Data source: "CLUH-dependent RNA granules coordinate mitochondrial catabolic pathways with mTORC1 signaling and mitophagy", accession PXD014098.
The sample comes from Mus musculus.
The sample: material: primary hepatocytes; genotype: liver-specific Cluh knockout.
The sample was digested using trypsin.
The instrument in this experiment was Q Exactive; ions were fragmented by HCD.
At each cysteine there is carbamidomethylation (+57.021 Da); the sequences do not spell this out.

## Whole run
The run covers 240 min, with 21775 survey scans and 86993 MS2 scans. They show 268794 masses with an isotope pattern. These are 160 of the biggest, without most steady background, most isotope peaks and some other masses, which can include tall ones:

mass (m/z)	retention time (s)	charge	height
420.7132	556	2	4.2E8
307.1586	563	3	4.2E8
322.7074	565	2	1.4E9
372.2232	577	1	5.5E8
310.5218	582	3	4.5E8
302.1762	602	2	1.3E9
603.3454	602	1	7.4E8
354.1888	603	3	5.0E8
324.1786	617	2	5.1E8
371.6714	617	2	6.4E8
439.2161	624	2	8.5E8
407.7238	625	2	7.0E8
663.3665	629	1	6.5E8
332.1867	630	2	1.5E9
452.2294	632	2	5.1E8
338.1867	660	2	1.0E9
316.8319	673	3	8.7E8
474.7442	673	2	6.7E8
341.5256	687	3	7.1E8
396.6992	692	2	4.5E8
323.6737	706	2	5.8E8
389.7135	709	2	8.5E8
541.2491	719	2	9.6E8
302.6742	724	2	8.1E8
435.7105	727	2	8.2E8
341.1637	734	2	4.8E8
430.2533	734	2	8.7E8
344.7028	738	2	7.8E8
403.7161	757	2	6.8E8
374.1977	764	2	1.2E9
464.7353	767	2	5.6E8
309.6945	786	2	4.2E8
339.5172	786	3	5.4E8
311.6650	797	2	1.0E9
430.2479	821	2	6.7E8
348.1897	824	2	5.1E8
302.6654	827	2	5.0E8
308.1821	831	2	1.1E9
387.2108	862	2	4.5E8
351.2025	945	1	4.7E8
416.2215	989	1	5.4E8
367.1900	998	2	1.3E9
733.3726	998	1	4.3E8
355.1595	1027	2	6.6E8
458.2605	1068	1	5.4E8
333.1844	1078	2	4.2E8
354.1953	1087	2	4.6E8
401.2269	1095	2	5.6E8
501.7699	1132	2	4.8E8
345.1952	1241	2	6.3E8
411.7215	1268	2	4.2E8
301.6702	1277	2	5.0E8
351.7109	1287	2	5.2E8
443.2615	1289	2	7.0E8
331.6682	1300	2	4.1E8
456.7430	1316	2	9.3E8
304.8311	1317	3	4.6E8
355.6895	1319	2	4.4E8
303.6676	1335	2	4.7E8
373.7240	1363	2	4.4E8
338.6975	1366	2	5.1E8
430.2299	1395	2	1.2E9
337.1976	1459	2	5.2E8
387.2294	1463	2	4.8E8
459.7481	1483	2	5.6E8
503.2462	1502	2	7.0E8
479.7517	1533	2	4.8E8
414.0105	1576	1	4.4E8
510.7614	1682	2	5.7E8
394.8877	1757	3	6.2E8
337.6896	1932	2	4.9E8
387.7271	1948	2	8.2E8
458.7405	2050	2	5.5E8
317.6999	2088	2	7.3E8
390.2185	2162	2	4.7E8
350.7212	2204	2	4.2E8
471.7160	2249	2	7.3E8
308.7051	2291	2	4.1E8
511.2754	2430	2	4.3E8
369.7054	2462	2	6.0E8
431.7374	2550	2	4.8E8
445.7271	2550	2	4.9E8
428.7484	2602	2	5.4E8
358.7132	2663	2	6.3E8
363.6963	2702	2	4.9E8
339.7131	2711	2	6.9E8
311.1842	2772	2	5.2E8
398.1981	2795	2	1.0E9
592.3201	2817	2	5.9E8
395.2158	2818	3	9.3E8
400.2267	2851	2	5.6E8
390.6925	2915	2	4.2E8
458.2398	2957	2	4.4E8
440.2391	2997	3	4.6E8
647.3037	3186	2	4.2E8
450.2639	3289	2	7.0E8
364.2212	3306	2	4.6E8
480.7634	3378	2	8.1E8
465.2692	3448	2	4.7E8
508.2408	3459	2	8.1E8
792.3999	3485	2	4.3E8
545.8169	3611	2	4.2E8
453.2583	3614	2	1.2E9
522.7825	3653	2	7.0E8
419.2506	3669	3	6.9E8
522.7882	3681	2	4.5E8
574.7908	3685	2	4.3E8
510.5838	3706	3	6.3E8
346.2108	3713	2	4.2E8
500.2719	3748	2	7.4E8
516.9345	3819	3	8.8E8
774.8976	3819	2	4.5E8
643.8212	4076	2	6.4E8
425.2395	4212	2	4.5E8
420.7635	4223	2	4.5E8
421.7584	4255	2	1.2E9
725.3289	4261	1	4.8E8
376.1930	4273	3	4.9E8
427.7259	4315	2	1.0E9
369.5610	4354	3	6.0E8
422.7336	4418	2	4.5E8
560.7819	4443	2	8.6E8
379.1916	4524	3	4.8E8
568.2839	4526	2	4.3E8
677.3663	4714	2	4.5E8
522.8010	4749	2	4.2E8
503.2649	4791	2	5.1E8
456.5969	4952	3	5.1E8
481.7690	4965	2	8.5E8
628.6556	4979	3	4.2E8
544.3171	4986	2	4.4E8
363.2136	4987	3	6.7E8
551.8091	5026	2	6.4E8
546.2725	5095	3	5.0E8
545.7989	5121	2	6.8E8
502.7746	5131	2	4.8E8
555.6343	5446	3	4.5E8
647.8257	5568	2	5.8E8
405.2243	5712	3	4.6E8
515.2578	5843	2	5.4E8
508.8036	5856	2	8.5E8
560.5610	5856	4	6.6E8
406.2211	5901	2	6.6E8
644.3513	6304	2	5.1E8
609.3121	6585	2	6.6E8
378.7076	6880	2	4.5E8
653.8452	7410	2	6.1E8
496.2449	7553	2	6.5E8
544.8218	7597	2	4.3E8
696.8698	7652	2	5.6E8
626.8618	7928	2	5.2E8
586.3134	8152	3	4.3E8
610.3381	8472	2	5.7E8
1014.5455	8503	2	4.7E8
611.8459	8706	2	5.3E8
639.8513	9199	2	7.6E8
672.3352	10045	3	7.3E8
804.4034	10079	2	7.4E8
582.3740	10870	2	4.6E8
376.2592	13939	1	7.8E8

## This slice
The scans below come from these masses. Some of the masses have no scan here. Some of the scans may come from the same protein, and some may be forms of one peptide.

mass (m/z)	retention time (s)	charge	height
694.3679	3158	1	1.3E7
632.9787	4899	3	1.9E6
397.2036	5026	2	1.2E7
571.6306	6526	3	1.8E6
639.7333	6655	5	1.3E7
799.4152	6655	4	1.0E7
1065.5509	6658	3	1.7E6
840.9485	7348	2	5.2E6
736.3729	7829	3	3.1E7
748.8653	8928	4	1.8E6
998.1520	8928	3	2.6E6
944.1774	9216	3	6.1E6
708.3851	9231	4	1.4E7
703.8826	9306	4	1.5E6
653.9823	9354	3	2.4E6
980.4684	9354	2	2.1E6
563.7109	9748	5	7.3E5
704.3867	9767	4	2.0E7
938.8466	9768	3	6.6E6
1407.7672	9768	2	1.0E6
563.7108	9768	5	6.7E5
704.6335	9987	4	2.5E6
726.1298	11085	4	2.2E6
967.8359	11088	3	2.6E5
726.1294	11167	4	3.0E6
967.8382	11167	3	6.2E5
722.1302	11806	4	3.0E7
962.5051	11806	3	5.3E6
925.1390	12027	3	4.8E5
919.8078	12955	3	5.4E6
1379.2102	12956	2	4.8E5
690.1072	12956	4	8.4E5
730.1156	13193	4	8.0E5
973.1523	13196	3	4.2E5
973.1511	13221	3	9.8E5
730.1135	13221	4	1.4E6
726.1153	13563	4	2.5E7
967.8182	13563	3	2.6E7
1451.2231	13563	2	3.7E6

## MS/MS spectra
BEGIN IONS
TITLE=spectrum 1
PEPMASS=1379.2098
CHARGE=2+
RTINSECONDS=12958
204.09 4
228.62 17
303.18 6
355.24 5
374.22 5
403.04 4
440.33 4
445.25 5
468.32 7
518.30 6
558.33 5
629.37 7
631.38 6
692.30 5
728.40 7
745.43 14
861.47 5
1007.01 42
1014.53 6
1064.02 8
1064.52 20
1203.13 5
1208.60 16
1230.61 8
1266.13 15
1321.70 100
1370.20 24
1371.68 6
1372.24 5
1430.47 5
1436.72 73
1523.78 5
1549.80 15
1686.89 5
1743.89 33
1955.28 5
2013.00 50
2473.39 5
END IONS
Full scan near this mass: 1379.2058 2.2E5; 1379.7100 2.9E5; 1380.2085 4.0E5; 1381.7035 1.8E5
Ions assigned: y3 303.18, y4 374.22, y5 445.25, y6 558.33, y7 629.37, y9 861.47, y15 1549.80, y16 1686.89, y17 1743.89, y20 2013.00, y20^2 1007.01, y21^2 1064.02, y24^2 1230.61, y25^2 1266.13, b4 355.24, b5 468.32, b6 631.38, b7 745.43, b10 1014.53, b12 1208.60, b13 1321.70, b14 1436.72, b7-17 728.40, parent-18^2 1370.20
Peptide call: ILAGLYNPGDGHIDPYSLTMALAAGAR
Posterior probability: 99%
Other candidates: none found

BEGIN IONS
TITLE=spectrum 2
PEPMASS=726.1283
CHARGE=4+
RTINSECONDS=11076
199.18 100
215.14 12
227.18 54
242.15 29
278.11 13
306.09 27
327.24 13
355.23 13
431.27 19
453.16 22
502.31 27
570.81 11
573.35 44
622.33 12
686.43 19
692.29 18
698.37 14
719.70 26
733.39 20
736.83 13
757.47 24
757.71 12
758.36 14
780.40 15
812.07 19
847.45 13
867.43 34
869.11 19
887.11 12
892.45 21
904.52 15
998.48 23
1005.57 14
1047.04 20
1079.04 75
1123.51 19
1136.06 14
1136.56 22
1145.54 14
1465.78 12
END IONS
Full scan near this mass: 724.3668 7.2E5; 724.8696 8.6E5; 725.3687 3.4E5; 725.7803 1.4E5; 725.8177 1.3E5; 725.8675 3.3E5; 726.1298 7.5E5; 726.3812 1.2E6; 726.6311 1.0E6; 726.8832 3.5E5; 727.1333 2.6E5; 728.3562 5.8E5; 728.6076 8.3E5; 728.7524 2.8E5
Relative to scan 1, this peptide measures about 144.08 Da heavier. The peaks in common include scan 1's b4. Moved by the same mass, divided by the ion's charge: scan 1's y20^2 to 1079.04 (y21^2 here), y21^2 to 1136.06 (y22^2 here).
Ions assigned: y4 431.27, y5 502.31, y6 573.35, y7 686.43, y8 757.47, y9 904.52, y14 1465.78, y14^2 733.39, y16^2 847.45, y21^2 1079.04, y21^3 719.70, y22^2 1136.06, y22^3 757.71, y23^3 812.07, b2 227.18, b4 355.23, b17^2 892.45, y21-64^2 1047.04, a2 199.18, a4 327.24, internal LT 215.14, internal LAG 242.15, internal YN 278.11, y22^2 M+1 1136.56
Peptide call: ILAGLYNPGDGHIDPYSLTM(+15.99)ALAAGARK
Posterior probability: 99%
Other candidates: none found

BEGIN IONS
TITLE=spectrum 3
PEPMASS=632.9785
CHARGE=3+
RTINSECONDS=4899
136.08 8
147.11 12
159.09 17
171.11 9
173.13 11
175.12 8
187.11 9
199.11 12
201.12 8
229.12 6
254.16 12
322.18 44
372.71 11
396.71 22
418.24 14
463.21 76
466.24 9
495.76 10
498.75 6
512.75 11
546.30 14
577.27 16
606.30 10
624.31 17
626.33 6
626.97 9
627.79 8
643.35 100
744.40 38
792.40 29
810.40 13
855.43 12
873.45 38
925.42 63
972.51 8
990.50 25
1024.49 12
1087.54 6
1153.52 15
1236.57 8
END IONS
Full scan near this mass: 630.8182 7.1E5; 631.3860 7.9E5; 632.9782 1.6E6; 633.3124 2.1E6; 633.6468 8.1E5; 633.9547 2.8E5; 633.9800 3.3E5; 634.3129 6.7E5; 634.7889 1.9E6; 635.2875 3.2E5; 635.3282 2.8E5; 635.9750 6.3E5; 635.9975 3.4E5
Ions assigned: y1 175.12, y4 418.24, y5 546.30, y6 643.35, y6^2 322.18, y7 744.40, y7^2 372.71, y8 873.45, y9 972.51, y10 1087.54, b2 254.16, b4 466.24, b6 624.31, b7 810.40, b8 925.42, b8^2 463.21, b9 1024.49, b9^2 512.75, b10 1153.52, b10^2 577.27, b11^2 627.79, y6-17 626.33, b6-18 606.30, b11-18 1236.57, parent-18^3 626.97, internal TP-28 171.11, internal SV 187.11, internal TP 199.11, internal VE-28 201.12, internal VE 229.12, imm(W) 159.09
Peptide call: PRPDGTWDVETPQGSVR
Posterior probability: 99%
Other candidates: none found

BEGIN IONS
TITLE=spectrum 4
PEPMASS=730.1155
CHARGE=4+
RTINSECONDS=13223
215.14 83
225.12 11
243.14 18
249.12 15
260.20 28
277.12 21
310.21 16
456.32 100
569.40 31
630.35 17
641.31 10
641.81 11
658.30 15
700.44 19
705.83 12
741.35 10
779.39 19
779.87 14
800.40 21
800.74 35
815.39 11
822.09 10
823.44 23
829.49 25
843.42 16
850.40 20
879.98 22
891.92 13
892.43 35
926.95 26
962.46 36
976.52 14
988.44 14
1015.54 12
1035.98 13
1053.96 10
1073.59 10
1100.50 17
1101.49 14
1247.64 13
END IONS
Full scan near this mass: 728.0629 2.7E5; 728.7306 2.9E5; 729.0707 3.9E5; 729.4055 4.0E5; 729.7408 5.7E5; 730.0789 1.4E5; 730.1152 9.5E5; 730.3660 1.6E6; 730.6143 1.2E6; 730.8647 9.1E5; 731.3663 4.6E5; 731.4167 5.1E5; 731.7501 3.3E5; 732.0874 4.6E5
Ions assigned: y2 260.20, y4 456.32, y5 569.40, y6 700.44, y7 829.49, y8 976.52, y11 1247.64, y21^3 800.40, y22^3 843.42, y23^3 892.43, b2 243.14, b2-18 225.12, b15-17^2 891.92, b16-18^2 926.95, b17-18^2 962.46, b18-18^2 1035.98, b19-18^2 1100.50, a2 215.14, internal FE-28 249.12, internal FE 277.12, internal IPV 310.21, y21^3 M+1 800.74
Peptide call: ELFESDLDRISDHLEAAM(+15.99)EMIPVLK
Posterior probability: 90%
Other candidates: none found

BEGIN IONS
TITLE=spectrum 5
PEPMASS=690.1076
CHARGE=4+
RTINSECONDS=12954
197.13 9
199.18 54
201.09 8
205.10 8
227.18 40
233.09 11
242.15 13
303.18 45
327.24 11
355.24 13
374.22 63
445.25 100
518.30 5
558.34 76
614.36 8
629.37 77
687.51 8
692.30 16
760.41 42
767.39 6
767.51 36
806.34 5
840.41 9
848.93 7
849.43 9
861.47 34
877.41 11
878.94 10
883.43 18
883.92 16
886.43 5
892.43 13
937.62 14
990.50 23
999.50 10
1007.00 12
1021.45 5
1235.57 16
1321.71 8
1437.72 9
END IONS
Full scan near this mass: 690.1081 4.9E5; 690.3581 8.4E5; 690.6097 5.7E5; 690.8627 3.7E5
Same neutral mass as scan 1, at another charge and at about the same time. Shared peaks include scan 1's b4, y3, y4, y5, y6, y7, y9 and y20^2.
Ions assigned: y3 303.18, y4 374.22, y5 445.25, y6 558.34, y7 629.37, y8 760.41, y9 861.47, y20^2 1007.00, b2 227.18, b4 355.24, b15^2 767.39, b16^2 848.93, b17^2 892.43, b19^2 999.50, b16-17^2 840.41, b17-18^2 883.43, b17-17^2 883.92, b19-18^2 990.50, a2 199.18, a4 327.24, internal TM-28 205.10, internal TM 233.09, internal LAG 242.15, b16^2 M+1 849.43
Peptide call: ILAGLYNPGDGHIDPYSLTMALAAGAR
Posterior probability: 99%
Other candidates: none found

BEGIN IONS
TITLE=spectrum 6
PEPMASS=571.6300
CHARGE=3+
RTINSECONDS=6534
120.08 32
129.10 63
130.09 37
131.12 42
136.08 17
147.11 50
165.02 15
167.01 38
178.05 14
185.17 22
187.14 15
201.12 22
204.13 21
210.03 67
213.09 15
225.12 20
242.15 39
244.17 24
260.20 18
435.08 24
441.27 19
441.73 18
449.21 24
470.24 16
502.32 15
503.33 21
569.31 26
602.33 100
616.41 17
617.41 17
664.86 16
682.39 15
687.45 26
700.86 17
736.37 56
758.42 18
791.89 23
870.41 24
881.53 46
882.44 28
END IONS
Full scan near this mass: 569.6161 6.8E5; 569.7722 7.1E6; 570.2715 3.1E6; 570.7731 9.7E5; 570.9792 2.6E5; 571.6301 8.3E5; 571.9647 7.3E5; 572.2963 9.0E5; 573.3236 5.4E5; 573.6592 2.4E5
Ions assigned: y1 147.11, y2 204.13, y6 602.33, y8 758.42, y13^2 700.86, y14^2 736.37, b2 242.15, y1-18 129.10, y1-17 130.09, y15-17^2 791.89, b2-17 225.12, imm(F) 120.08
Peptide call: LQASW(+31.99)VTHGVPPGFGK
Posterior probability: 35%
Other candidates: none found

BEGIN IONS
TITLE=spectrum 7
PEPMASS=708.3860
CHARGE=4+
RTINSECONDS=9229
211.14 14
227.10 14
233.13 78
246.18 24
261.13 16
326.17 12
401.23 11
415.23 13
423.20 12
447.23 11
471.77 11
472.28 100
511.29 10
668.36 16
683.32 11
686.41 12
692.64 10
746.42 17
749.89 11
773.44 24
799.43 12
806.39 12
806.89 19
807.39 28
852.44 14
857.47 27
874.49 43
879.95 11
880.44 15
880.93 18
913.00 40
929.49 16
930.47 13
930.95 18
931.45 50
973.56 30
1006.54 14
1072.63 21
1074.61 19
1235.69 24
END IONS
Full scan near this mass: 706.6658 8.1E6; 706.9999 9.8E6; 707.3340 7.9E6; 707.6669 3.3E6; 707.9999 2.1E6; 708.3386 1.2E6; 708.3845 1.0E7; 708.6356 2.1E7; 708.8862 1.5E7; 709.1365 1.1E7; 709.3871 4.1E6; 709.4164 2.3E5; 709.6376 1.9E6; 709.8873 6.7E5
Ions assigned: y2 246.18, y4 472.28, y6 686.41, y7 773.44, y8 874.49, y9 973.56, y10 1072.63, y11 1235.69, y16^2 913.00, y19^2 1074.61, y23^3 857.47, b2 261.13, b6 683.32, b8^2 447.23, b9 1006.54, b15^2 879.95, b16^2 929.49, a2 233.13, internal PL 211.14, internal PE 227.10, internal PEV 326.17, internal GLDH 423.20
Peptide call: M(+15.99)IGLDHPLIPVQHQYVVTSTIPEVK
Posterior probability: 99%
Other candidates: none found

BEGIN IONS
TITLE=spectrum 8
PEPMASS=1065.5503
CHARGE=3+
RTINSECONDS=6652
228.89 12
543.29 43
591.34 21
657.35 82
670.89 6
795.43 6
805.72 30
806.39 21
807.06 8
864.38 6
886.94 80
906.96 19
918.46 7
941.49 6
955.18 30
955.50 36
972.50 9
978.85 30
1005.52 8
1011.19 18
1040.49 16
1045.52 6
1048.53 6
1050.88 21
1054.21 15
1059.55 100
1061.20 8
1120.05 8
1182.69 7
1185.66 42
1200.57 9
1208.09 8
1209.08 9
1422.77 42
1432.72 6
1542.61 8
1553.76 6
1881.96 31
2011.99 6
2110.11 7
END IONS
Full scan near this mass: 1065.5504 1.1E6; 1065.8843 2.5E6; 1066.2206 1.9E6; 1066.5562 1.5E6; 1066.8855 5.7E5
Ions assigned: y10^2 543.29, y12^2 657.35, y16^2 886.94, y27^3 978.85, b13 1422.77, b17 1881.96, b17^2 941.49, parent-18^3 1059.55
Peptide call: YPAPVTSLKPRPDGTWDVETPQGSVRANR
Posterior probability: 60%
Other candidates: none found

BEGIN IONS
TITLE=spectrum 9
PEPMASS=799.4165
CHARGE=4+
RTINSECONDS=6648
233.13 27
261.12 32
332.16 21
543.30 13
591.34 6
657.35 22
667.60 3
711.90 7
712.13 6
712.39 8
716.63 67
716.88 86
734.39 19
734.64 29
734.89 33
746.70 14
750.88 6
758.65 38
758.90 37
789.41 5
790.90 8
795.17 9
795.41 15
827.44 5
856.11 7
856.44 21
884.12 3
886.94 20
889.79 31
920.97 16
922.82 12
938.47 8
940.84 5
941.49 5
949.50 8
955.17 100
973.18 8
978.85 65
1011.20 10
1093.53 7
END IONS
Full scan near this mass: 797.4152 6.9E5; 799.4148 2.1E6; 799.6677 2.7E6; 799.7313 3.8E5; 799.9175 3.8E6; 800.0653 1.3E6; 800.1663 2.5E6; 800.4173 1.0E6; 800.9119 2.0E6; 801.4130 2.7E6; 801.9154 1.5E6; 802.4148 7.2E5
Ions assigned: y10^2 543.30, y12^2 657.35, y16^2 886.94, y20^3 746.70, y21^3 789.41, y23^3 856.11, y24^3 889.79, y25^3 922.82, y26^3 955.17, y26^4 716.63, y27^3 978.85, y27^4 734.39, y28^3 1011.20, y28^4 758.65, b2 261.12, b3 332.16, b13^2 711.90, b17^2 941.49, a2 233.13, y26^4 M+1 716.88, y27^4 M+1 734.64, y27^4 M+2 734.89, y28^4 M+1 758.90, y23^3 M+1 856.44
Peptide call: YPAPVTSLKPRPDGTWDVETPQGSVRANR
Posterior probability: 90%
Other candidates: none found

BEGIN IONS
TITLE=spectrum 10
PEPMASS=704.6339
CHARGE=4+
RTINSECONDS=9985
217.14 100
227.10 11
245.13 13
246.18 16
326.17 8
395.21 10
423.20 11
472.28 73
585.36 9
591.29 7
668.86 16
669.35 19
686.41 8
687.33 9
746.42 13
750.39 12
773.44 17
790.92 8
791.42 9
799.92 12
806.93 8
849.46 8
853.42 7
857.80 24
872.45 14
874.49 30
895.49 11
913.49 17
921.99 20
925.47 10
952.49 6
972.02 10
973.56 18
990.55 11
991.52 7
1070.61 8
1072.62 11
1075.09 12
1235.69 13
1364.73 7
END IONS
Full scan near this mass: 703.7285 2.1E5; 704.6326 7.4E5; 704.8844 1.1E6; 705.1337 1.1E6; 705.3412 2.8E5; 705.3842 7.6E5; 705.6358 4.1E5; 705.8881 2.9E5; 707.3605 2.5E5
Compared with scan 7, this peptide measures about 15.01 Da lighter. Recurring here: scan 7's y2, y4, y6, y7, y8, y9, y10 and y11. Moved by the same mass, divided by the ion's charge: that scan's b15^2 to 872.45, b16^2 to 921.99.
Ions assigned: y2 246.18, y4 472.28, y5 585.36, y6 686.41, y7 773.44, y8 874.49, y9 973.56, y10 1072.62, y11 1235.69, y12 1364.73, y16^2 913.49, y19^2 1075.09, y23^3 857.80, y24^3 895.49, b2 245.13, b9 990.55, b14^2 790.92, b15^2 872.45, b16^2 921.99, a2 217.14, internal PE 227.10, internal PEV 326.17, internal GLDH 423.20, internal PVQHQ(+0.98) 591.29, b14^2 M+1 791.42
Peptide call: MIGLDHPLIPVQHQ(+0.98)YVVTSTIPEVK
Posterior probability: 75%
Other candidates: MIGLDHPLIPVQ(+0.98)HQYVVTSTIPEVK (confidence 25%)
These differ only in where the modification sits.

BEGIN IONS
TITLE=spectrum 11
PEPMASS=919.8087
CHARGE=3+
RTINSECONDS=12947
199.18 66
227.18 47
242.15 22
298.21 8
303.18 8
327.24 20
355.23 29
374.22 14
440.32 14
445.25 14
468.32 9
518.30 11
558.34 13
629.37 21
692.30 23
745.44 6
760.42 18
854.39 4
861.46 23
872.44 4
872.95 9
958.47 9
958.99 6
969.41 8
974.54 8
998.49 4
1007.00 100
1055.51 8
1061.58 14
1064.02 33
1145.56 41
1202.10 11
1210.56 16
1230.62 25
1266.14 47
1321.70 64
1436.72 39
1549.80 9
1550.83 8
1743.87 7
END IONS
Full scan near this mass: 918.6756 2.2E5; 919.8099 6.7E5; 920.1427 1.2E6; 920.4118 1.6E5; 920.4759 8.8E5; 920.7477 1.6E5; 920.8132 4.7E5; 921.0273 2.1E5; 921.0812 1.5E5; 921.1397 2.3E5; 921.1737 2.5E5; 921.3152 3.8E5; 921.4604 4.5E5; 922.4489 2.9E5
Same neutral mass as scan 1, in a different charge state and at about the same time. Shared peaks include that scan's y7, y9, y15, y17, y20^2, y21^2, y24^2 and y25^2.
Ions assigned: y3 303.18, y4 374.22, y5 445.25, y6 558.34, y7 629.37, y8 760.42, y9 861.46, y10 974.54, y11 1061.58, y15 1549.80, y17 1743.87, y17^2 872.44, y19^2 958.47, y20^2 1007.00, y21^2 1064.02, y22^2 1145.56, y23^2 1202.10, y24^2 1230.62, y25^2 1266.14, b2 227.18, b3 298.21, b4 355.23, b5 468.32, b7 745.44, b13 1321.70, b14 1436.72, y20-17^2 998.49, y21-17^2 1055.51, a2 199.18, a4 327.24, a5 440.32, internal LAG 242.15, y17^2 M+1 872.95
Peptide call: ILAGLYNPGDGHIDPYSLTMALAAGAR
Posterior probability: 99%
Other candidates: none found

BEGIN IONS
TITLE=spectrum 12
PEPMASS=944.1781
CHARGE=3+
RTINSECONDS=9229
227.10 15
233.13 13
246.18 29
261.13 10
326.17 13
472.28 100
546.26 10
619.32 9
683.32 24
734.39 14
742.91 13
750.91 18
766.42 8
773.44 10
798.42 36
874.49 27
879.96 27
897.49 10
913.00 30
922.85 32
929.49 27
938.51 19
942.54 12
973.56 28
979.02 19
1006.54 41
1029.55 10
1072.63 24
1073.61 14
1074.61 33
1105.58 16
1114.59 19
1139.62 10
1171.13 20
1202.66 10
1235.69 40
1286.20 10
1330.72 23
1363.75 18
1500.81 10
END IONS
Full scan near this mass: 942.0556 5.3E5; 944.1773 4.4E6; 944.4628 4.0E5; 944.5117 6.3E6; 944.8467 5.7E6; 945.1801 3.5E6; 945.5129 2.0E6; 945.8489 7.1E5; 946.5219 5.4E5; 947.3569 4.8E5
The same neutral mass as scan 7, at another charge and at about the same time. Shared peaks include scan 7's y4, y7, y8, y9, y10, y11, y16^2 and y19^2.
Ions assigned: y2 246.18, y4 472.28, y7 773.44, y8 874.49, y9 973.56, y10 1072.63, y11 1235.69, y12 1363.75, y13 1500.81, y13^2 750.91, y16^2 913.00, y19^2 1074.61, b2 261.13, b5 546.26, b6 683.32, b9 1006.54, b11 1202.66, b12 1330.72, b13^2 734.39, b14^2 798.42, b15^2 879.96, b16^2 929.49, b17^2 979.02, b18^2 1029.55, b6-64 619.32, b9-64 942.54, b20-18^2 1114.59, b21-18^2 1171.13, a2 233.13, parent-64^3 922.85, parent-17^3 938.51, internal PE 227.10, internal PEV 326.17
Peptide call: M(+15.99)IGLDHPLIPVQHQYVVTSTIPEVK
Posterior probability: 99%
Other candidates: none found

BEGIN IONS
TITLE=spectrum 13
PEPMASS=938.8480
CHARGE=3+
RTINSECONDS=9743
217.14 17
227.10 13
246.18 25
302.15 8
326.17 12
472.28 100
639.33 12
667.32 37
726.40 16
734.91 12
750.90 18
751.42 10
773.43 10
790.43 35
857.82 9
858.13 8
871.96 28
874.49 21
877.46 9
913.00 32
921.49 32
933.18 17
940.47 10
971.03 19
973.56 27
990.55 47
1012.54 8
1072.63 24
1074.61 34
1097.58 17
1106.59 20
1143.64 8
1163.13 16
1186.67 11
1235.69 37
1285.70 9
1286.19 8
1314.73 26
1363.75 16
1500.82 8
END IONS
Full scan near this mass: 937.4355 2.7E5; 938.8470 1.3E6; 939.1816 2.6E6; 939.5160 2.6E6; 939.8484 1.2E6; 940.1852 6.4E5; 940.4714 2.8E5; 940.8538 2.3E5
Relative to scan 12, this peptide measures about 15.99 Da lighter. The peaks in common include that scan's y9, y10, y11, y12, y13, y13^2, y16^2 and y19^2. Moved by the same mass, divided by the ion's charge: scan 12's b6 to 667.32, b9 to 990.55, b11 to 1186.67, b12 to 1314.73, b13^2 to 726.40.
Ions assigned: y2 246.18, y4 472.28, y8 874.49, y9 973.56, y10 1072.63, y11 1235.69, y12 1363.75, y13 1500.82, y13^2 750.90, y16^2 913.00, y19^2 1074.61, y23^2 1285.70, b3 302.15, b6 667.32, b8 877.46, b9 990.55, b11 1186.67, b12 1314.73, b13^2 726.40, b14^2 790.43, b15^2 871.96, b16^2 921.49, b17^2 971.03, b18-18^2 1012.54, b20-18^2 1106.59, b21-18^2 1163.13, a2 217.14, a6 639.33, internal PE 227.10, internal PEV 326.17
Peptide call: MIGLDHPLIPVQHQYVVTSTIPEVK
Posterior probability: 99%
Other candidates: none found

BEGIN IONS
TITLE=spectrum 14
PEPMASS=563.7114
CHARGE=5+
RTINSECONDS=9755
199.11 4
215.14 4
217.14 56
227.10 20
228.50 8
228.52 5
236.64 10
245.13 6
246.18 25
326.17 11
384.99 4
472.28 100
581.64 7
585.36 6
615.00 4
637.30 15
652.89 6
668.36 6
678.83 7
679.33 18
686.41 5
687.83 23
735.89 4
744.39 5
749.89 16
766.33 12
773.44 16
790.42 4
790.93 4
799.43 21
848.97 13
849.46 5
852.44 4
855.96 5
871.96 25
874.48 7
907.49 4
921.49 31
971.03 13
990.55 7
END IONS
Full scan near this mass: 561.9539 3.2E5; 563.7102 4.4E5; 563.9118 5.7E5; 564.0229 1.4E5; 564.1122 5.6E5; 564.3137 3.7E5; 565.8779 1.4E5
The same neutral mass as scan 13, in a different charge state and at about the same time. Recurring here: scan 13's b9, b14^2, b15^2, b16^2, b17^2, y2, y4 and y8.
Ions assigned: y2 246.18, y4 472.28, y4^2 236.64, y5 585.36, y6 686.41, y7 773.44, y8 874.48, b2 245.13, b9 990.55, b14^2 790.42, b15^2 871.96, b15^3 581.64, b16^2 921.49, b17^2 971.03, y15-17^2 855.96, a2 217.14, internal PE-28 199.11, internal TI 215.14, internal PE 227.10, internal PEV 326.17, b14^2 M+1 790.93
Peptide call: MIGLDHPLIPVQHQYVVTSTIPEVK
Posterior probability: 90%
Other candidates: none found

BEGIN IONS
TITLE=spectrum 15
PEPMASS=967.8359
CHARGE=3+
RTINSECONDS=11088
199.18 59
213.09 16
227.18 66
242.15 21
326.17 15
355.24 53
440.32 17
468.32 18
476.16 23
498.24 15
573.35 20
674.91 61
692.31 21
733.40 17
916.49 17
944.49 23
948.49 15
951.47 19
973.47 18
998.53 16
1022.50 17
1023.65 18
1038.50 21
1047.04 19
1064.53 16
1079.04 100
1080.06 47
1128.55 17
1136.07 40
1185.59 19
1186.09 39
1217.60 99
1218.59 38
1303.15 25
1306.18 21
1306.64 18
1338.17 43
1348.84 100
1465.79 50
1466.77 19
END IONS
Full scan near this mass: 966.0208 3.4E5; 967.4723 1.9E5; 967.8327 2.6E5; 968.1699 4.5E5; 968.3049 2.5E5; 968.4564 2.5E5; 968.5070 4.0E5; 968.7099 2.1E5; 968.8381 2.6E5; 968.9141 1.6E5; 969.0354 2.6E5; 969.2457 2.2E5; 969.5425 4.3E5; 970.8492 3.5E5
Same neutral mass as scan 2, at another charge and at about the same time. The peaks in common include that scan's b2, b4, y6, y14, y14^2, y21^2 and y22^2.
Ions assigned: y6 573.35, y14 1465.79, y14^2 733.40, y18^2 944.49, y21^2 1079.04, y22^2 1136.07, y23^2 1217.60, y26^2 1338.17, b2 227.18, b4 355.24, b5 468.32, y26-64^2 1306.18, a2 199.18, internal DP 213.09, internal LAG 242.15, internal IDP 326.17
Peptide call: ILAGLYNPGDGHIDPYSLTM(+15.99)ALAAGARK
Posterior probability: 90%
Other candidates: none found

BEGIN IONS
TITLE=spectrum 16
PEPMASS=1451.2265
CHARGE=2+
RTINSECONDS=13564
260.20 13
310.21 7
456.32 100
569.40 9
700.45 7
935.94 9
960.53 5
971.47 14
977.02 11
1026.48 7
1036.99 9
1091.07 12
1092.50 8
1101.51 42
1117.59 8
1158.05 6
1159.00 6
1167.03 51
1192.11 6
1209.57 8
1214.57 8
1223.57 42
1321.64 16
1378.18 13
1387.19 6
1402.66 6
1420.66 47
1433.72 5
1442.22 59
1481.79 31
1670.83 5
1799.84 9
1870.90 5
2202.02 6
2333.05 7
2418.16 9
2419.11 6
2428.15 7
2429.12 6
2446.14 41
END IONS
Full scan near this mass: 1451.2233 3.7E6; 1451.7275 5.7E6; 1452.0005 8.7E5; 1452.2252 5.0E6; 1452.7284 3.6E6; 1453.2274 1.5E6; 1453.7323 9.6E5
Against scan 4, the neutral mass is about 15.99 Da lighter. The peaks in common include that scan's y2, y4, y5 and y6. Shifted by that mass: that scan's y8 to 960.53.
Ions assigned: y2 260.20, y4 456.32, y5 569.40, y6 700.45, y8 960.53, y13 1481.79, y17^2 977.02, y19^2 1091.07, y21^2 1192.11, b12 1420.66, b15 1799.84, b16 1870.90, b16^2 935.94, b17^2 971.47, b18^2 1036.99, b19 2202.02, b19^2 1101.51, b20 2333.05, b20^2 1167.03, b21 2446.14, b21^2 1223.57, b23^2 1321.64, b24^2 1378.18, b12-18 1402.66, b19-18^2 1092.50, b21-18 2428.15, b21-17 2429.12, b21-18^2 1214.57, parent-18^2 1442.22, internal IPV 310.21
Peptide call: ELFESDLDRISDHLEAAMEMIPVLK
Posterior probability: 99%
Other candidates: none found

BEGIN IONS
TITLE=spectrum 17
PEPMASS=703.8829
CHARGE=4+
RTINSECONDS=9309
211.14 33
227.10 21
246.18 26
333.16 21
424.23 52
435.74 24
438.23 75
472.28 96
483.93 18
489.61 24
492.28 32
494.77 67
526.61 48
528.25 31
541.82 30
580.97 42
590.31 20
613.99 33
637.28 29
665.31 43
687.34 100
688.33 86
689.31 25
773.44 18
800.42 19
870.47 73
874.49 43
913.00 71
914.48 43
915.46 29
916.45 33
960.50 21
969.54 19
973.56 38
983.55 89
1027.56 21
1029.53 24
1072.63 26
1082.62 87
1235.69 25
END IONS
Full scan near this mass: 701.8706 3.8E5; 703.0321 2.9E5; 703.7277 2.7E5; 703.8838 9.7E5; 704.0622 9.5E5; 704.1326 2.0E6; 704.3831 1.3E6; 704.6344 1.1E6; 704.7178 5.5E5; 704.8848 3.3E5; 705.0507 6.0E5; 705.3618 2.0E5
Compared with scan 12, this peptide measures about 18.01 Da lighter. The peaks in common include that scan's y2, y4, y7, y8, y9, y10, y11 and y16^2. Shifted by that mass: scan 12's b5 to 528.25, b6 to 665.31.
Ions assigned: y2 246.18, y4 472.28, y7 773.44, y8 874.49, y9 973.56, y10 1072.63, y11 1235.69, y16^2 913.00, y17^2 969.54, b5 528.25, b6 665.31, b6^2 333.16, b8^2 438.23, b9^2 494.77, b13^3 483.93, b14^3 526.61, b15^3 580.97, b16^3 613.99, internal PL 211.14, internal PE 227.10, internal PVQHQ 590.31
Peptide call: M(+15.99)IGLD(-18.01)HPLIPVQHQYVVTSTIPEVK
Posterior probability: 85%
Other candidates: none found

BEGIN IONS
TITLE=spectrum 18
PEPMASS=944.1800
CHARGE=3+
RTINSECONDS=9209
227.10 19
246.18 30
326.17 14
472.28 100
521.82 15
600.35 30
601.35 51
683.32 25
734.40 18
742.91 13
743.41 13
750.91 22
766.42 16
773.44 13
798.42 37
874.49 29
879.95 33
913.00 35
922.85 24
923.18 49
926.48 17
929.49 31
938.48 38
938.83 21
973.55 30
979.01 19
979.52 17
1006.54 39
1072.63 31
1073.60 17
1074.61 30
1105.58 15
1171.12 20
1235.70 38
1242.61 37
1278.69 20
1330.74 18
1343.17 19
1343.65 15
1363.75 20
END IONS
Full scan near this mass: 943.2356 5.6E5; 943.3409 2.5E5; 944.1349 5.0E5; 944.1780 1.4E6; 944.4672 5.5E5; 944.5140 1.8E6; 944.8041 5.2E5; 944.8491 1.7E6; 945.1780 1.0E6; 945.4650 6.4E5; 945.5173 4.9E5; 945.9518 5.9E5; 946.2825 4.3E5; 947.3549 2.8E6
Same neutral mass as scan 7, in a different charge state and at about the same time. The peaks in common include scan 7's y4, y7, y8, y9, y10, y11, y16^2 and y19^2.
Ions assigned: y2 246.18, y4 472.28, y7 773.44, y8 874.49, y9 973.55, y10 1072.63, y11 1235.70, y12 1363.75, y13^2 750.91, y16^2 913.00, y19^2 1074.61, b6 683.32, b9 1006.54, b13^2 734.40, b14^2 798.42, b15^2 879.95, b16^2 929.49, b21-18^2 1171.12, parent-64^3 922.85, internal PE 227.10, internal PEV 326.17, parent-64^3 M+1 923.18
Peptide call: M(+15.99)IGLDHPLIPVQHQYVVTSTIPEVK
Posterior probability: 90%
Other candidates: none found

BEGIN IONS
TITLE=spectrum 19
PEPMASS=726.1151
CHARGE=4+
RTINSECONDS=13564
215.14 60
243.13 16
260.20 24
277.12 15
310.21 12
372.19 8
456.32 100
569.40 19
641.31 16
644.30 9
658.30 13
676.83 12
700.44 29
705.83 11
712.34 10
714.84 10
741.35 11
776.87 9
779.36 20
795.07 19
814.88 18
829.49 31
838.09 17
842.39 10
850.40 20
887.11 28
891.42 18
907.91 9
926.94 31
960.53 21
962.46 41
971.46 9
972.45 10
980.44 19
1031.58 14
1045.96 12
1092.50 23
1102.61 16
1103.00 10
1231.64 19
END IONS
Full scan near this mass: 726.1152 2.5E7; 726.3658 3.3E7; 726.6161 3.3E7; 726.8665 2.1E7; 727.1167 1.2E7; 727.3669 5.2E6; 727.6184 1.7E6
The same neutral mass as scan 16, at another charge and at about the same time. Shared peaks include scan 16's b17^2, y2, y4, y5, y6 and y8.
Ions assigned: y2 260.20, y4 456.32, y5 569.40, y6 700.44, y7 829.49, y8 960.53, y10 1102.61, y11 1231.64, y21^3 795.07, y22^3 838.09, y23^3 887.11, b2 243.13, b13^2 779.36, b17^2 971.46, b3-18 372.19, b15-18^2 891.42, b16-18^2 926.94, b17-18^2 962.46, b19-18^2 1092.50, a2 215.14, internal FE 277.12, internal IPV 310.21
Peptide call: ELFESDLDRISDHLEAAMEMIPVLK
Posterior probability: 99%
Other candidates: none found

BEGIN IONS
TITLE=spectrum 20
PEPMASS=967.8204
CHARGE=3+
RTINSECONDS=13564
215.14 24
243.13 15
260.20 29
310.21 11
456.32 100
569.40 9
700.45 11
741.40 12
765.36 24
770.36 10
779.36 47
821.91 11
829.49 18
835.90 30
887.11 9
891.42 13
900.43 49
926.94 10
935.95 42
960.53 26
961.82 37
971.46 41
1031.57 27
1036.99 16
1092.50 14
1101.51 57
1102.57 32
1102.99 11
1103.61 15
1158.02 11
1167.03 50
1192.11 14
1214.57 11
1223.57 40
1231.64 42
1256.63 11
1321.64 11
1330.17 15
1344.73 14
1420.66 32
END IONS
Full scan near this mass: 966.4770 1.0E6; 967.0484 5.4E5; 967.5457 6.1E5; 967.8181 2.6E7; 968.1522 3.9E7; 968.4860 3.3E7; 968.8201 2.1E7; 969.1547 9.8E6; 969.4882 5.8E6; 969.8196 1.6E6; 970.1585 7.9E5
The same neutral mass as scan 16, in a different charge state and at about the same time. Recurring here: that scan's b21^2, b23^2, y2, y4, y5, y6, y8 and y21^2.
Ions assigned: y2 260.20, y4 456.32, y5 569.40, y6 700.45, y7 829.49, y8 960.53, y9 1031.57, y11 1231.64, y12 1344.73, y13^2 741.40, y21^2 1192.11, y22^2 1256.63, y23^2 1330.17, y23^3 887.11, b2 243.13, b12 1420.66, b13^2 779.36, b14^2 835.90, b15^2 900.43, b16^2 935.95, b17^2 971.46, b18^2 1036.99, b19^2 1101.51, b20^2 1167.03, b21^2 1223.57, b23^2 1321.64, b13-18^2 770.36, b15-18^2 891.42, b16-18^2 926.94, b19-18^2 1092.50, b20-18^2 1158.02, b21-18^2 1214.57, a2 215.14, parent-18^3 961.82, internal IPV 310.21
Peptide call: ELFESDLDRISDHLEAAMEMIPVLK
Posterior probability: 99%
Other candidates: none found

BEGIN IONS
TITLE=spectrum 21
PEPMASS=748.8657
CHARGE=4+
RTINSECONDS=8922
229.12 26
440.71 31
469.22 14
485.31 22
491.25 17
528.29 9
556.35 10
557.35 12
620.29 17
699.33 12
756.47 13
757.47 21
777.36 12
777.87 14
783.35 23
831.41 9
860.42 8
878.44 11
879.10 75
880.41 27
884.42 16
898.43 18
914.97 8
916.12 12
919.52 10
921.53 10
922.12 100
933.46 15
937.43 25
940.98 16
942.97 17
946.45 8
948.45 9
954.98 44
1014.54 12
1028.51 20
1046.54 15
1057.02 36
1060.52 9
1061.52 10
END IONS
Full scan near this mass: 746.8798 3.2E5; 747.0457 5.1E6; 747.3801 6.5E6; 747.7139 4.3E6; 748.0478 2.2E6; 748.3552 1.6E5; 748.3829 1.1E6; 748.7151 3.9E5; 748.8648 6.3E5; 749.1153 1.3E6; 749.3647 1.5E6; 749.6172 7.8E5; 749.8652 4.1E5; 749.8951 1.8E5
Ions assigned: y4 491.25, y5 620.29, y6 783.35, y7 880.41, y7^2 440.71, y8 937.43, y8^2 469.22, y16^2 948.45, y22^3 879.10, y23^3 922.12, b2 229.12, b15^2 898.43, b16^2 954.98, b17^2 1028.51, b18^2 1057.02, b16-17^2 946.45
Peptide call: DLEGSYYLRQERDGLLFGPYESQEK
Posterior probability: 90%
Other candidates: none found

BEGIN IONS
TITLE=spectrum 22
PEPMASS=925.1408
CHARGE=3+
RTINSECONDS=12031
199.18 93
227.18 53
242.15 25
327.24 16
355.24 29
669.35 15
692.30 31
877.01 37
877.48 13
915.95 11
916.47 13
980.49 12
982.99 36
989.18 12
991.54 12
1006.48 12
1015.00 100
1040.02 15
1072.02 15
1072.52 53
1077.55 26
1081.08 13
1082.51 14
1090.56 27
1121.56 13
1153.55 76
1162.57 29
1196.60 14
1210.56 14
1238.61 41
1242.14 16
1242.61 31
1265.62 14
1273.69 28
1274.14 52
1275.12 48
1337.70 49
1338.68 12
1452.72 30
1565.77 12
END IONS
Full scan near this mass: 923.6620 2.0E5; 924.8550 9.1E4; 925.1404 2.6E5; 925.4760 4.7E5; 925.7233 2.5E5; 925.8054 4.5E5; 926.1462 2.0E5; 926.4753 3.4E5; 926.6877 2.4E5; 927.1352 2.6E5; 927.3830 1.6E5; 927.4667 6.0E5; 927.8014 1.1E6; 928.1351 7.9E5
Relative to scan 1, the neutral mass is about 16.00 Da heavier. The peaks in common include that scan's b4. Moved by the same mass, divided by the ion's charge: that scan's y20^2 to 1015.00, y21^2 to 1072.02, y24^2 to 1238.61.
Ions assigned: y13 1337.70, y13^2 669.35, y14 1452.72, y20^2 1015.00, y21^2 1072.02, y22^2 1153.55, y24^2 1238.61, b2 227.18, b4 355.24, y13-64 1273.69, y20-64^2 982.99, y20-17^2 1006.48, y21-64^2 1040.02, y25-17^2 1265.62, a2 199.18, a4 327.24, internal LAG 242.15
Peptide call: ILAGLYNPGDGHIDPYSLTM(+15.99)ALAAGAR
Posterior probability: 90%
Other candidates: none found

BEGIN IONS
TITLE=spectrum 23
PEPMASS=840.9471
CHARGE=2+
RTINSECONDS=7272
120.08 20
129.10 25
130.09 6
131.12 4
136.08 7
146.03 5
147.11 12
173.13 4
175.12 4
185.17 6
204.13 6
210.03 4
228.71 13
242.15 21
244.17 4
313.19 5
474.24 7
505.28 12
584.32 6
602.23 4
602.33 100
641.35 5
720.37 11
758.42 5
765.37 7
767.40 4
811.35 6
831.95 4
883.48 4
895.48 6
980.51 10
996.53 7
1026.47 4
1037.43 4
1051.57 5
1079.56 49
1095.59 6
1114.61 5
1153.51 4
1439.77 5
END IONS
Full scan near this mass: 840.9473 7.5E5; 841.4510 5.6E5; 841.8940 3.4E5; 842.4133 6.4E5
Ions assigned: y1 147.11, y2 204.13, y5 505.28, y6 602.33, y8 758.42, y9 895.48, y10 996.53, y11 1095.59, y12^2 641.35, y14 1439.77, y14^2 720.37, b2 242.15, b3 313.19, b9 980.51, b10 1079.56, y1-18 129.10, y1-17 130.09, a10 1051.57, parent-18^2 831.95, internal SWVT 474.24, imm(F) 120.08
Peptide call: LQASWVTHGVPPGFGK
Posterior probability: 99%
Other candidates: none found

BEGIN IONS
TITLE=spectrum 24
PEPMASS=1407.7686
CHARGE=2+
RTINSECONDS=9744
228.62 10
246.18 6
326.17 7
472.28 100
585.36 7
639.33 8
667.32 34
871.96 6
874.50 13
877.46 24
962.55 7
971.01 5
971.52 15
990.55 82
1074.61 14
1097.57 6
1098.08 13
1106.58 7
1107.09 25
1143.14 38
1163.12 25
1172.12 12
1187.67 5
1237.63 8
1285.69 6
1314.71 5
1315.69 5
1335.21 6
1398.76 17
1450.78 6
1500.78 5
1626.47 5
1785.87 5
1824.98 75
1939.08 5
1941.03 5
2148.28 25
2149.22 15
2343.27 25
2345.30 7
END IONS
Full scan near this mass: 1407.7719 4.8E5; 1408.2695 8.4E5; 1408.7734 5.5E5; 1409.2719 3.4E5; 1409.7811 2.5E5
Same neutral mass as scan 13, in a different charge state and at about the same time. The peaks in common include that scan's b12, b15^2, b17^2, y2, y4, y8, y19^2 and y23^2.
Ions assigned: y2 246.18, y4 472.28, y5 585.36, y8 874.50, y13 1500.78, y16 1824.98, y19^2 1074.61, y20^2 1143.14, y23^2 1285.69, b6 667.32, b8 877.46, b9 990.55, b12 1314.71, b15^2 871.96, b17 1941.03, b17^2 971.01, b21 2343.27, b21^2 1172.12, b20-18^2 1106.58, b20-17^2 1107.09, b21-18^2 1163.12, a6 639.33, a9 962.55, parent-18^2 1398.76, internal PEV 326.17
Peptide call: MIGLDHPLIPVQHQYVVTSTIPEVK
Posterior probability: 90%
Other candidates: none found

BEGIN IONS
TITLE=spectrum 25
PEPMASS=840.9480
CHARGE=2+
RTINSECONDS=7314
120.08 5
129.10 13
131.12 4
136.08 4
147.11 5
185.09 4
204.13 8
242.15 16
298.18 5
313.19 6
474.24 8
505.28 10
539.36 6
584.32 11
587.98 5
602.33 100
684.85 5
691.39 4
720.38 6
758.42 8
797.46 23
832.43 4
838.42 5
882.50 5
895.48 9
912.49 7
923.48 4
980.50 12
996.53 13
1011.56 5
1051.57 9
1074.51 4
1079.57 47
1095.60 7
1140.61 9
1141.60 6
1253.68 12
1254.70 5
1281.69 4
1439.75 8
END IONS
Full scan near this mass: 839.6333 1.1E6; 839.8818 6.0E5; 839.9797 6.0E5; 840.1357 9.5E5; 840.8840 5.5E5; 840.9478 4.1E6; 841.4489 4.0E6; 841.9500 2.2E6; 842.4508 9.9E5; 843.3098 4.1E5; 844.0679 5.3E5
Same precursor as scan 23. The peaks in common include scan 23's y5, y6, y8, y9, y10, y11, y14 and y14^2.
Ions assigned: y1 147.11, y2 204.13, y5 505.28, y6 602.33, y8 758.42, y9 895.48, y10 996.53, y11 1095.60, y12 1281.69, y13^2 684.85, y14 1439.75, y14^2 720.38, b2 242.15, b3 313.19, b8 923.48, b9 980.50, b10 1079.57, y1-18 129.10, a10 1051.57, parent-17^2 832.43, internal SWVT 474.24, imm(F) 120.08
Peptide call: LQASWVTHGVPPGFGK
Posterior probability: 99%
Other candidates: none found

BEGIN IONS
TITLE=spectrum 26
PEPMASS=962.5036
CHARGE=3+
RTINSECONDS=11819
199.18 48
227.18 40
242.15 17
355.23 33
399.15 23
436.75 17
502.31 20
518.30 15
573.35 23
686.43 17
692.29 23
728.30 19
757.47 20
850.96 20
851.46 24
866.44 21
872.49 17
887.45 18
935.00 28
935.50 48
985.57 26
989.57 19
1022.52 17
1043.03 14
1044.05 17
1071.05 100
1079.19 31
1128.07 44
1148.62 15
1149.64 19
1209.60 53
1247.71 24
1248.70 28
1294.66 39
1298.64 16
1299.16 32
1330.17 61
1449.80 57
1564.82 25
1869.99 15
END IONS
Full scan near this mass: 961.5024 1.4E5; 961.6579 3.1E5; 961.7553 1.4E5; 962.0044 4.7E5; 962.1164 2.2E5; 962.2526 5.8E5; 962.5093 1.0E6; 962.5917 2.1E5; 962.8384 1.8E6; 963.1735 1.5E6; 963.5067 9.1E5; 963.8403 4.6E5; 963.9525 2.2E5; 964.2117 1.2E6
Compared with scan 2, this peptide measures about 16.00 Da lighter. The peaks in common include that scan's b2, b4, y5, y6, y7 and y8. Moved by the same mass, divided by the ion's charge: scan 2's y14 to 1449.80, y21^2 to 1071.05, y22^2 to 1128.07.
Ions assigned: y5 502.31, y6 573.35, y7 686.43, y8 757.47, y10 989.57, y14 1449.80, y15 1564.82, y20^2 1022.52, y21^2 1071.05, y22^2 1128.07, y23^2 1209.60, y25^2 1294.66, y26^2 1330.17, b2 227.18, b4 355.23, a2 199.18, internal LAG 242.15
Peptide call: ILAGLYNPGDGHIDPYSLTMALAAGARK
Posterior probability: 99%
Other candidates: none found

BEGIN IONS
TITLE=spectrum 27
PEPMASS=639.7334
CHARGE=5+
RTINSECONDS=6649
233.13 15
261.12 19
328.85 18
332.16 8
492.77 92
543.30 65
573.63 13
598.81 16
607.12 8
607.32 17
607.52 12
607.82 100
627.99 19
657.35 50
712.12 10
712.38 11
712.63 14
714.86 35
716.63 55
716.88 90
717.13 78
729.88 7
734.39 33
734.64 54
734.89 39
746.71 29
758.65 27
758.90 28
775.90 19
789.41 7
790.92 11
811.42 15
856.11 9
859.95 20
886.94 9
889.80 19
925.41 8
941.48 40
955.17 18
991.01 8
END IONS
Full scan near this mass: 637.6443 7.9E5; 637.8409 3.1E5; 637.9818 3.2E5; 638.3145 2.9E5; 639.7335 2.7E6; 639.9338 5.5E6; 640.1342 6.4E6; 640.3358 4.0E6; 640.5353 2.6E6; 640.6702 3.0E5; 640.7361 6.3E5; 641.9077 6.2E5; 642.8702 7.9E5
Same neutral mass as scan 9, at another charge and at about the same time. The peaks in common include that scan's y10^2, y12^2, y16^2, y20^3, y21^3, y23^3, y24^3 and y26^3.
Ions assigned: y9^2 492.77, y9^3 328.85, y10^2 543.30, y11^2 607.82, y12^2 657.35, y13^2 714.86, y16^2 886.94, y20^3 746.71, y21^3 789.41, y23^3 856.11, y24^3 889.80, y26^3 955.17, y28^5 607.12, b2 261.12, b3 332.16, b15^2 790.92, b17^2 941.48, b17^3 627.99, b18^2 991.01, y11-18^2 598.81, a2 233.13, y28^5 M+1 607.32, y28^5 M+2 607.52
Peptide call: YPAPVTSLKPRPDGTWDVETPQGSVRANR
Posterior probability: 90%
Other candidates: none found

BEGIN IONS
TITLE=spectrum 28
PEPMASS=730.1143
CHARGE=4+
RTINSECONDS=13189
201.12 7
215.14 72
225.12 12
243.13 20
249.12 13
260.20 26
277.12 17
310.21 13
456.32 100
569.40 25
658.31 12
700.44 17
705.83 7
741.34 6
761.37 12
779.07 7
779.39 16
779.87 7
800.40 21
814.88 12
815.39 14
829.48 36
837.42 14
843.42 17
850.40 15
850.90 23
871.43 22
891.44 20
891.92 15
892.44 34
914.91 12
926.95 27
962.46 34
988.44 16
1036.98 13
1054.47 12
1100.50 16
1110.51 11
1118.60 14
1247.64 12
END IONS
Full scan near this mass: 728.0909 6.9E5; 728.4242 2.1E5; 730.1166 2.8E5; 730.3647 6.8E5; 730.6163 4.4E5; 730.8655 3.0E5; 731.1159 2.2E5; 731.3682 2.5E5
Same precursor as scan 4. Recurring here: that scan's y4, y5, y6, y7, y11, y21^3, y22^3 and y23^3.
Ions assigned: y2 260.20, y4 456.32, y5 569.40, y6 700.44, y7 829.48, y10 1118.60, y11 1247.64, y21^3 800.40, y22^3 843.42, y23^3 892.44, b2 243.13, b2-18 225.12, b16-18^2 926.95, b17-18^2 962.46, b19-18^2 1100.50, a2 215.14, internal IS 201.12, internal FE-28 249.12, internal FE 277.12, internal IPV 310.21
Peptide call: ELFESDLDRISDHLEAAM(+15.99)EMIPVLK
Posterior probability: 90%
Other candidates: none found

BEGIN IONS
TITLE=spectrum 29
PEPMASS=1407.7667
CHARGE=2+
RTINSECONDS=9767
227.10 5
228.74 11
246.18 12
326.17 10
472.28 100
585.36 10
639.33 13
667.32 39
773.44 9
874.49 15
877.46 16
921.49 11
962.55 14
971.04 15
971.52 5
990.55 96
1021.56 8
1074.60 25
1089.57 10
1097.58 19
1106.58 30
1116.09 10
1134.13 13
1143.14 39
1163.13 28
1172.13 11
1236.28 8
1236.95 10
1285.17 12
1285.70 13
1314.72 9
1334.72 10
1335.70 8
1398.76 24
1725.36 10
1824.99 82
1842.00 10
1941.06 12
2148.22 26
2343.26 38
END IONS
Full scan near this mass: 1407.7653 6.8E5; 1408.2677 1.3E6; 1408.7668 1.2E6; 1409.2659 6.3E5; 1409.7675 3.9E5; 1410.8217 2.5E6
The same neutral mass as scan 14, in a different charge state and at about the same time. Shared peaks include scan 14's b9, b16^2, y2, y4, y5, y7 and y8.
Ions assigned: y2 246.18, y4 472.28, y5 585.36, y7 773.44, y8 874.49, y16 1824.99, y19 2148.22, y19^2 1074.60, y20^2 1143.14, y23^2 1285.70, b6 667.32, b8 877.46, b9 990.55, b12 1314.72, b16 1842.00, b16^2 921.49, b17 1941.06, b18^2 1021.56, b21 2343.26, b21^2 1172.13, b23^2 1285.17, b24^2 1334.72, y20-18^2 1134.13, b20-18^2 1106.58, b21-18^2 1163.13, a6 639.33, a9 962.55, parent-18^2 1398.76, internal PE 227.10, internal PEV 326.17
Peptide call: MIGLDHPLIPVQHQYVVTSTIPEVK
Posterior probability: 99%
Other candidates: none found

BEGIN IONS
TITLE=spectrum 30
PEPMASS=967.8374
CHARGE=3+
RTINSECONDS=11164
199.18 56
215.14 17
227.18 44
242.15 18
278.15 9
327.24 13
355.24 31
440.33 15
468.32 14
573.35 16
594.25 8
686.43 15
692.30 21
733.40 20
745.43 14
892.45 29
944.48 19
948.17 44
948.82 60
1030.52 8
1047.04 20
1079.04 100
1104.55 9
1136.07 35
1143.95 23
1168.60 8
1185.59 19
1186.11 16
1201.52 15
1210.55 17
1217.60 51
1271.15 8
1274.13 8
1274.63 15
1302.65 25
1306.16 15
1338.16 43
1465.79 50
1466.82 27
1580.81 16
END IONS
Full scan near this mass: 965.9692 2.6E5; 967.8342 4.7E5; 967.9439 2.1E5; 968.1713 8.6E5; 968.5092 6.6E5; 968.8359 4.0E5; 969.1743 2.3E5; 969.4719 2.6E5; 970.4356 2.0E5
Same precursor as scan 15. The peaks in common include scan 15's y6, y14, y14^2, y18^2, y21^2, y22^2, y23^2 and y26^2.
Ions assigned: y6 573.35, y7 686.43, y14 1465.79, y14^2 733.40, y15 1580.81, y18^2 944.48, y20^2 1030.52, y21^2 1079.04, y22^2 1136.07, y23^2 1217.60, y24^2 1274.13, y25^2 1302.65, y26^2 1338.16, y26^3 892.45, b2 227.18, b4 355.24, b5 468.32, b7 745.43, y21-64^2 1047.04, y23-64^2 1185.59, y26-64^2 1306.16, a2 199.18, a4 327.24, a5 440.33, internal LT 215.14, internal LAG 242.15, y24^2 M+1 1274.63
Peptide call: ILAGLYNPGDGHIDPYSLTM(+15.99)ALAAGARK
Posterior probability: 90%
Other candidates: none found

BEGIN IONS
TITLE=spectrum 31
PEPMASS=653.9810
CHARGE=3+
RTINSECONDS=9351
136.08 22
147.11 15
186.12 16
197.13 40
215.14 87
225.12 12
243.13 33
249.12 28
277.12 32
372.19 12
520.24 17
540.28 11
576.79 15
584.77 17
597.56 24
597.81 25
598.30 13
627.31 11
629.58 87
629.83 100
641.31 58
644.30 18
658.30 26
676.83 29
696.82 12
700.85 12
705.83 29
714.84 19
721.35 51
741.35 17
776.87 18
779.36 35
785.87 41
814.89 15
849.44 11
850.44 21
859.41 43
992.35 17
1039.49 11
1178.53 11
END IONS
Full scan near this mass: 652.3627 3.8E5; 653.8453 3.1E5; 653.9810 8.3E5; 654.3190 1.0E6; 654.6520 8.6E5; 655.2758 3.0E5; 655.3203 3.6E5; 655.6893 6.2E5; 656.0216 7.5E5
Against scan 20, this peptide measures about 941.52 Da lighter. The peaks in common include scan 20's b2 and b13^2. Moved by the same mass, divided by the ion's charge: that scan's y21^2 to 721.35 (y13^2 here), y22^2 to 785.87 (y14^2 here), y23^2 to 859.41 (y15^2 here).
Ions assigned: y5 540.28, y13^2 721.35, y14^2 785.87, y15^2 859.41, b2 243.13, b13^2 779.36, y14-18^2 776.87, b2-18 225.12, b3-18 372.19, a2 215.14
Peptide call: ELFESDLDRISDHLEAA
Posterior probability: 90%
Other candidates: none found

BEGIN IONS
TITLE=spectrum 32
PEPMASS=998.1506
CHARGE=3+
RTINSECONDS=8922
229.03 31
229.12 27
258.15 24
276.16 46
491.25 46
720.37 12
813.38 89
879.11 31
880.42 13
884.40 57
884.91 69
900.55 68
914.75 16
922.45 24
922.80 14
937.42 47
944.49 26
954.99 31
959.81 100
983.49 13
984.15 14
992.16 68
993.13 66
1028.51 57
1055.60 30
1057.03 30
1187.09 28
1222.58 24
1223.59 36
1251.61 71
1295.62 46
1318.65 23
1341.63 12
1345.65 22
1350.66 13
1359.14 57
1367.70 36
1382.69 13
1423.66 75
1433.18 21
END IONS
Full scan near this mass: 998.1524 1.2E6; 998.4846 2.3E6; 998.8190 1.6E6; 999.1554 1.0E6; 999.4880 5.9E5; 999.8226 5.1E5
Same neutral mass as scan 21, at another charge and at about the same time. Recurring here: that scan's b2, b16^2, b17^2, b18^2, y4, y7, y8 and y22^3.
Ions assigned: y2 276.16, y4 491.25, y7 880.42, y8 937.42, y12 1367.70, y22^3 879.11, y23^2 1382.69, y24^3 959.81, b2 229.12, b13^2 813.38, b16^2 954.99, b17^2 1028.51, b18^2 1057.03, b20^2 1187.09, b21^2 1251.61, b23^2 1359.14, b24^2 1423.66, y2-18 258.15, y12-17 1350.66, parent-18^3 992.16
Peptide call: DLEGSYYLRQERDGLLFGPYESQEK
Posterior probability: 90%
Other candidates: none found

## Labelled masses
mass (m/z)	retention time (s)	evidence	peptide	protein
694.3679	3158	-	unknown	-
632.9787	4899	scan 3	PRPDGTWDVETPQGSVR	Dmgdh
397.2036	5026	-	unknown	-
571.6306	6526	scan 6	LQASW(+31.99)VTHGVPPGFGK (only a guess)	Dmgdh, if the peptide is right
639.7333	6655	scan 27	YPAPVTSLKPRPDGTWDVETPQGSVRANR	Dmgdh
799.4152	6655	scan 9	YPAPVTSLKPRPDGTWDVETPQGSVRANR	Dmgdh
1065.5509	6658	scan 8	YPAPVTSLKPRPDGTWDVETPQGSVRANR (uncertain)	Dmgdh, if the peptide is right
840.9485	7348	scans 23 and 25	LQASWVTHGVPPGFGK	Dmgdh
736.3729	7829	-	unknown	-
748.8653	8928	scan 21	DLEGSYYLRQERDGLLFGPYESQEK	Dmgdh
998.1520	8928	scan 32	DLEGSYYLRQERDGLLFGPYESQEK	Dmgdh
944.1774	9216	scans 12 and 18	M(+15.99)IGLDHPLIPVQHQYVVTSTIPEVK	Dmgdh
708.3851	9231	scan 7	M(+15.99)IGLDHPLIPVQHQYVVTSTIPEVK	Dmgdh
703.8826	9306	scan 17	M(+15.99)IGLD(-18.01)HPLIPVQHQYVVTSTIPEVK	Dmgdh
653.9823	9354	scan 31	ELFESDLDRISDHLEAA	Dmgdh
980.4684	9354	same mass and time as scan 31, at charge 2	ELFESDLDRISDHLEAA	Dmgdh
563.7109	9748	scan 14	MIGLDHPLIPVQHQYVVTSTIPEVK	Dmgdh
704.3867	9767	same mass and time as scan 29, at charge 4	MIGLDHPLIPVQHQYVVTSTIPEVK	Dmgdh
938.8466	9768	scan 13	MIGLDHPLIPVQHQYVVTSTIPEVK	Dmgdh
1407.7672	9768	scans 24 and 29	MIGLDHPLIPVQHQYVVTSTIPEVK	Dmgdh
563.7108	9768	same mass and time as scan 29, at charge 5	MIGLDHPLIPVQHQYVVTSTIPEVK	Dmgdh
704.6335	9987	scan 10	MIGLDHPLIPVQHQ(+0.98)YVVTSTIPEVK (site uncertain)	Dmgdh
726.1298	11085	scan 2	ILAGLYNPGDGHIDPYSLTM(+15.99)ALAAGARK	Dmgdh
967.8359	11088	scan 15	ILAGLYNPGDGHIDPYSLTM(+15.99)ALAAGARK	Dmgdh
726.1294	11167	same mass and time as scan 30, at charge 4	ILAGLYNPGDGHIDPYSLTM(+15.99)ALAAGARK	Dmgdh
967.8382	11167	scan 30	ILAGLYNPGDGHIDPYSLTM(+15.99)ALAAGARK	Dmgdh
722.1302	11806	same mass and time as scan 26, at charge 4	ILAGLYNPGDGHIDPYSLTMALAAGARK	Dmgdh
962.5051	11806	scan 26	ILAGLYNPGDGHIDPYSLTMALAAGARK	Dmgdh
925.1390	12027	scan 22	ILAGLYNPGDGHIDPYSLTM(+15.99)ALAAGAR	Dmgdh
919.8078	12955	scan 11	ILAGLYNPGDGHIDPYSLTMALAAGAR	Dmgdh
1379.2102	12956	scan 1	ILAGLYNPGDGHIDPYSLTMALAAGAR	Dmgdh
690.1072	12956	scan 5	ILAGLYNPGDGHIDPYSLTMALAAGAR	Dmgdh
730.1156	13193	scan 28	ELFESDLDRISDHLEAAM(+15.99)EMIPVLK	Dmgdh
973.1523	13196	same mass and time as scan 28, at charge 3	ELFESDLDRISDHLEAAM(+15.99)EMIPVLK	Dmgdh
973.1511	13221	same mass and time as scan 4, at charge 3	ELFESDLDRISDHLEAAM(+15.99)EMIPVLK	Dmgdh
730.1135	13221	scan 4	ELFESDLDRISDHLEAAM(+15.99)EMIPVLK	Dmgdh
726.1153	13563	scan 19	ELFESDLDRISDHLEAAMEMIPVLK	Dmgdh
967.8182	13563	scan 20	ELFESDLDRISDHLEAAMEMIPVLK	Dmgdh
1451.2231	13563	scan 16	ELFESDLDRISDHLEAAMEMIPVLK	Dmgdh

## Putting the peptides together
- Scans 1, 2, 3, 4, 5, 7, 9, 10, 11, 12, 13, 14, 15, 16, 17, 18, 19, 20, 21, 22, 23, 24, 25, 26, 27, 28, 29, 30, 31 and 32: 9 peptides of Dimethylglycine dehydrogenase, mitochondrial (Dmgdh, Q9DBT9). These scans cover residues 174-201, 208-236, 251-275, 286-310 and 313-353 of its 869 residues. Scans 6 and 8 may belong here too.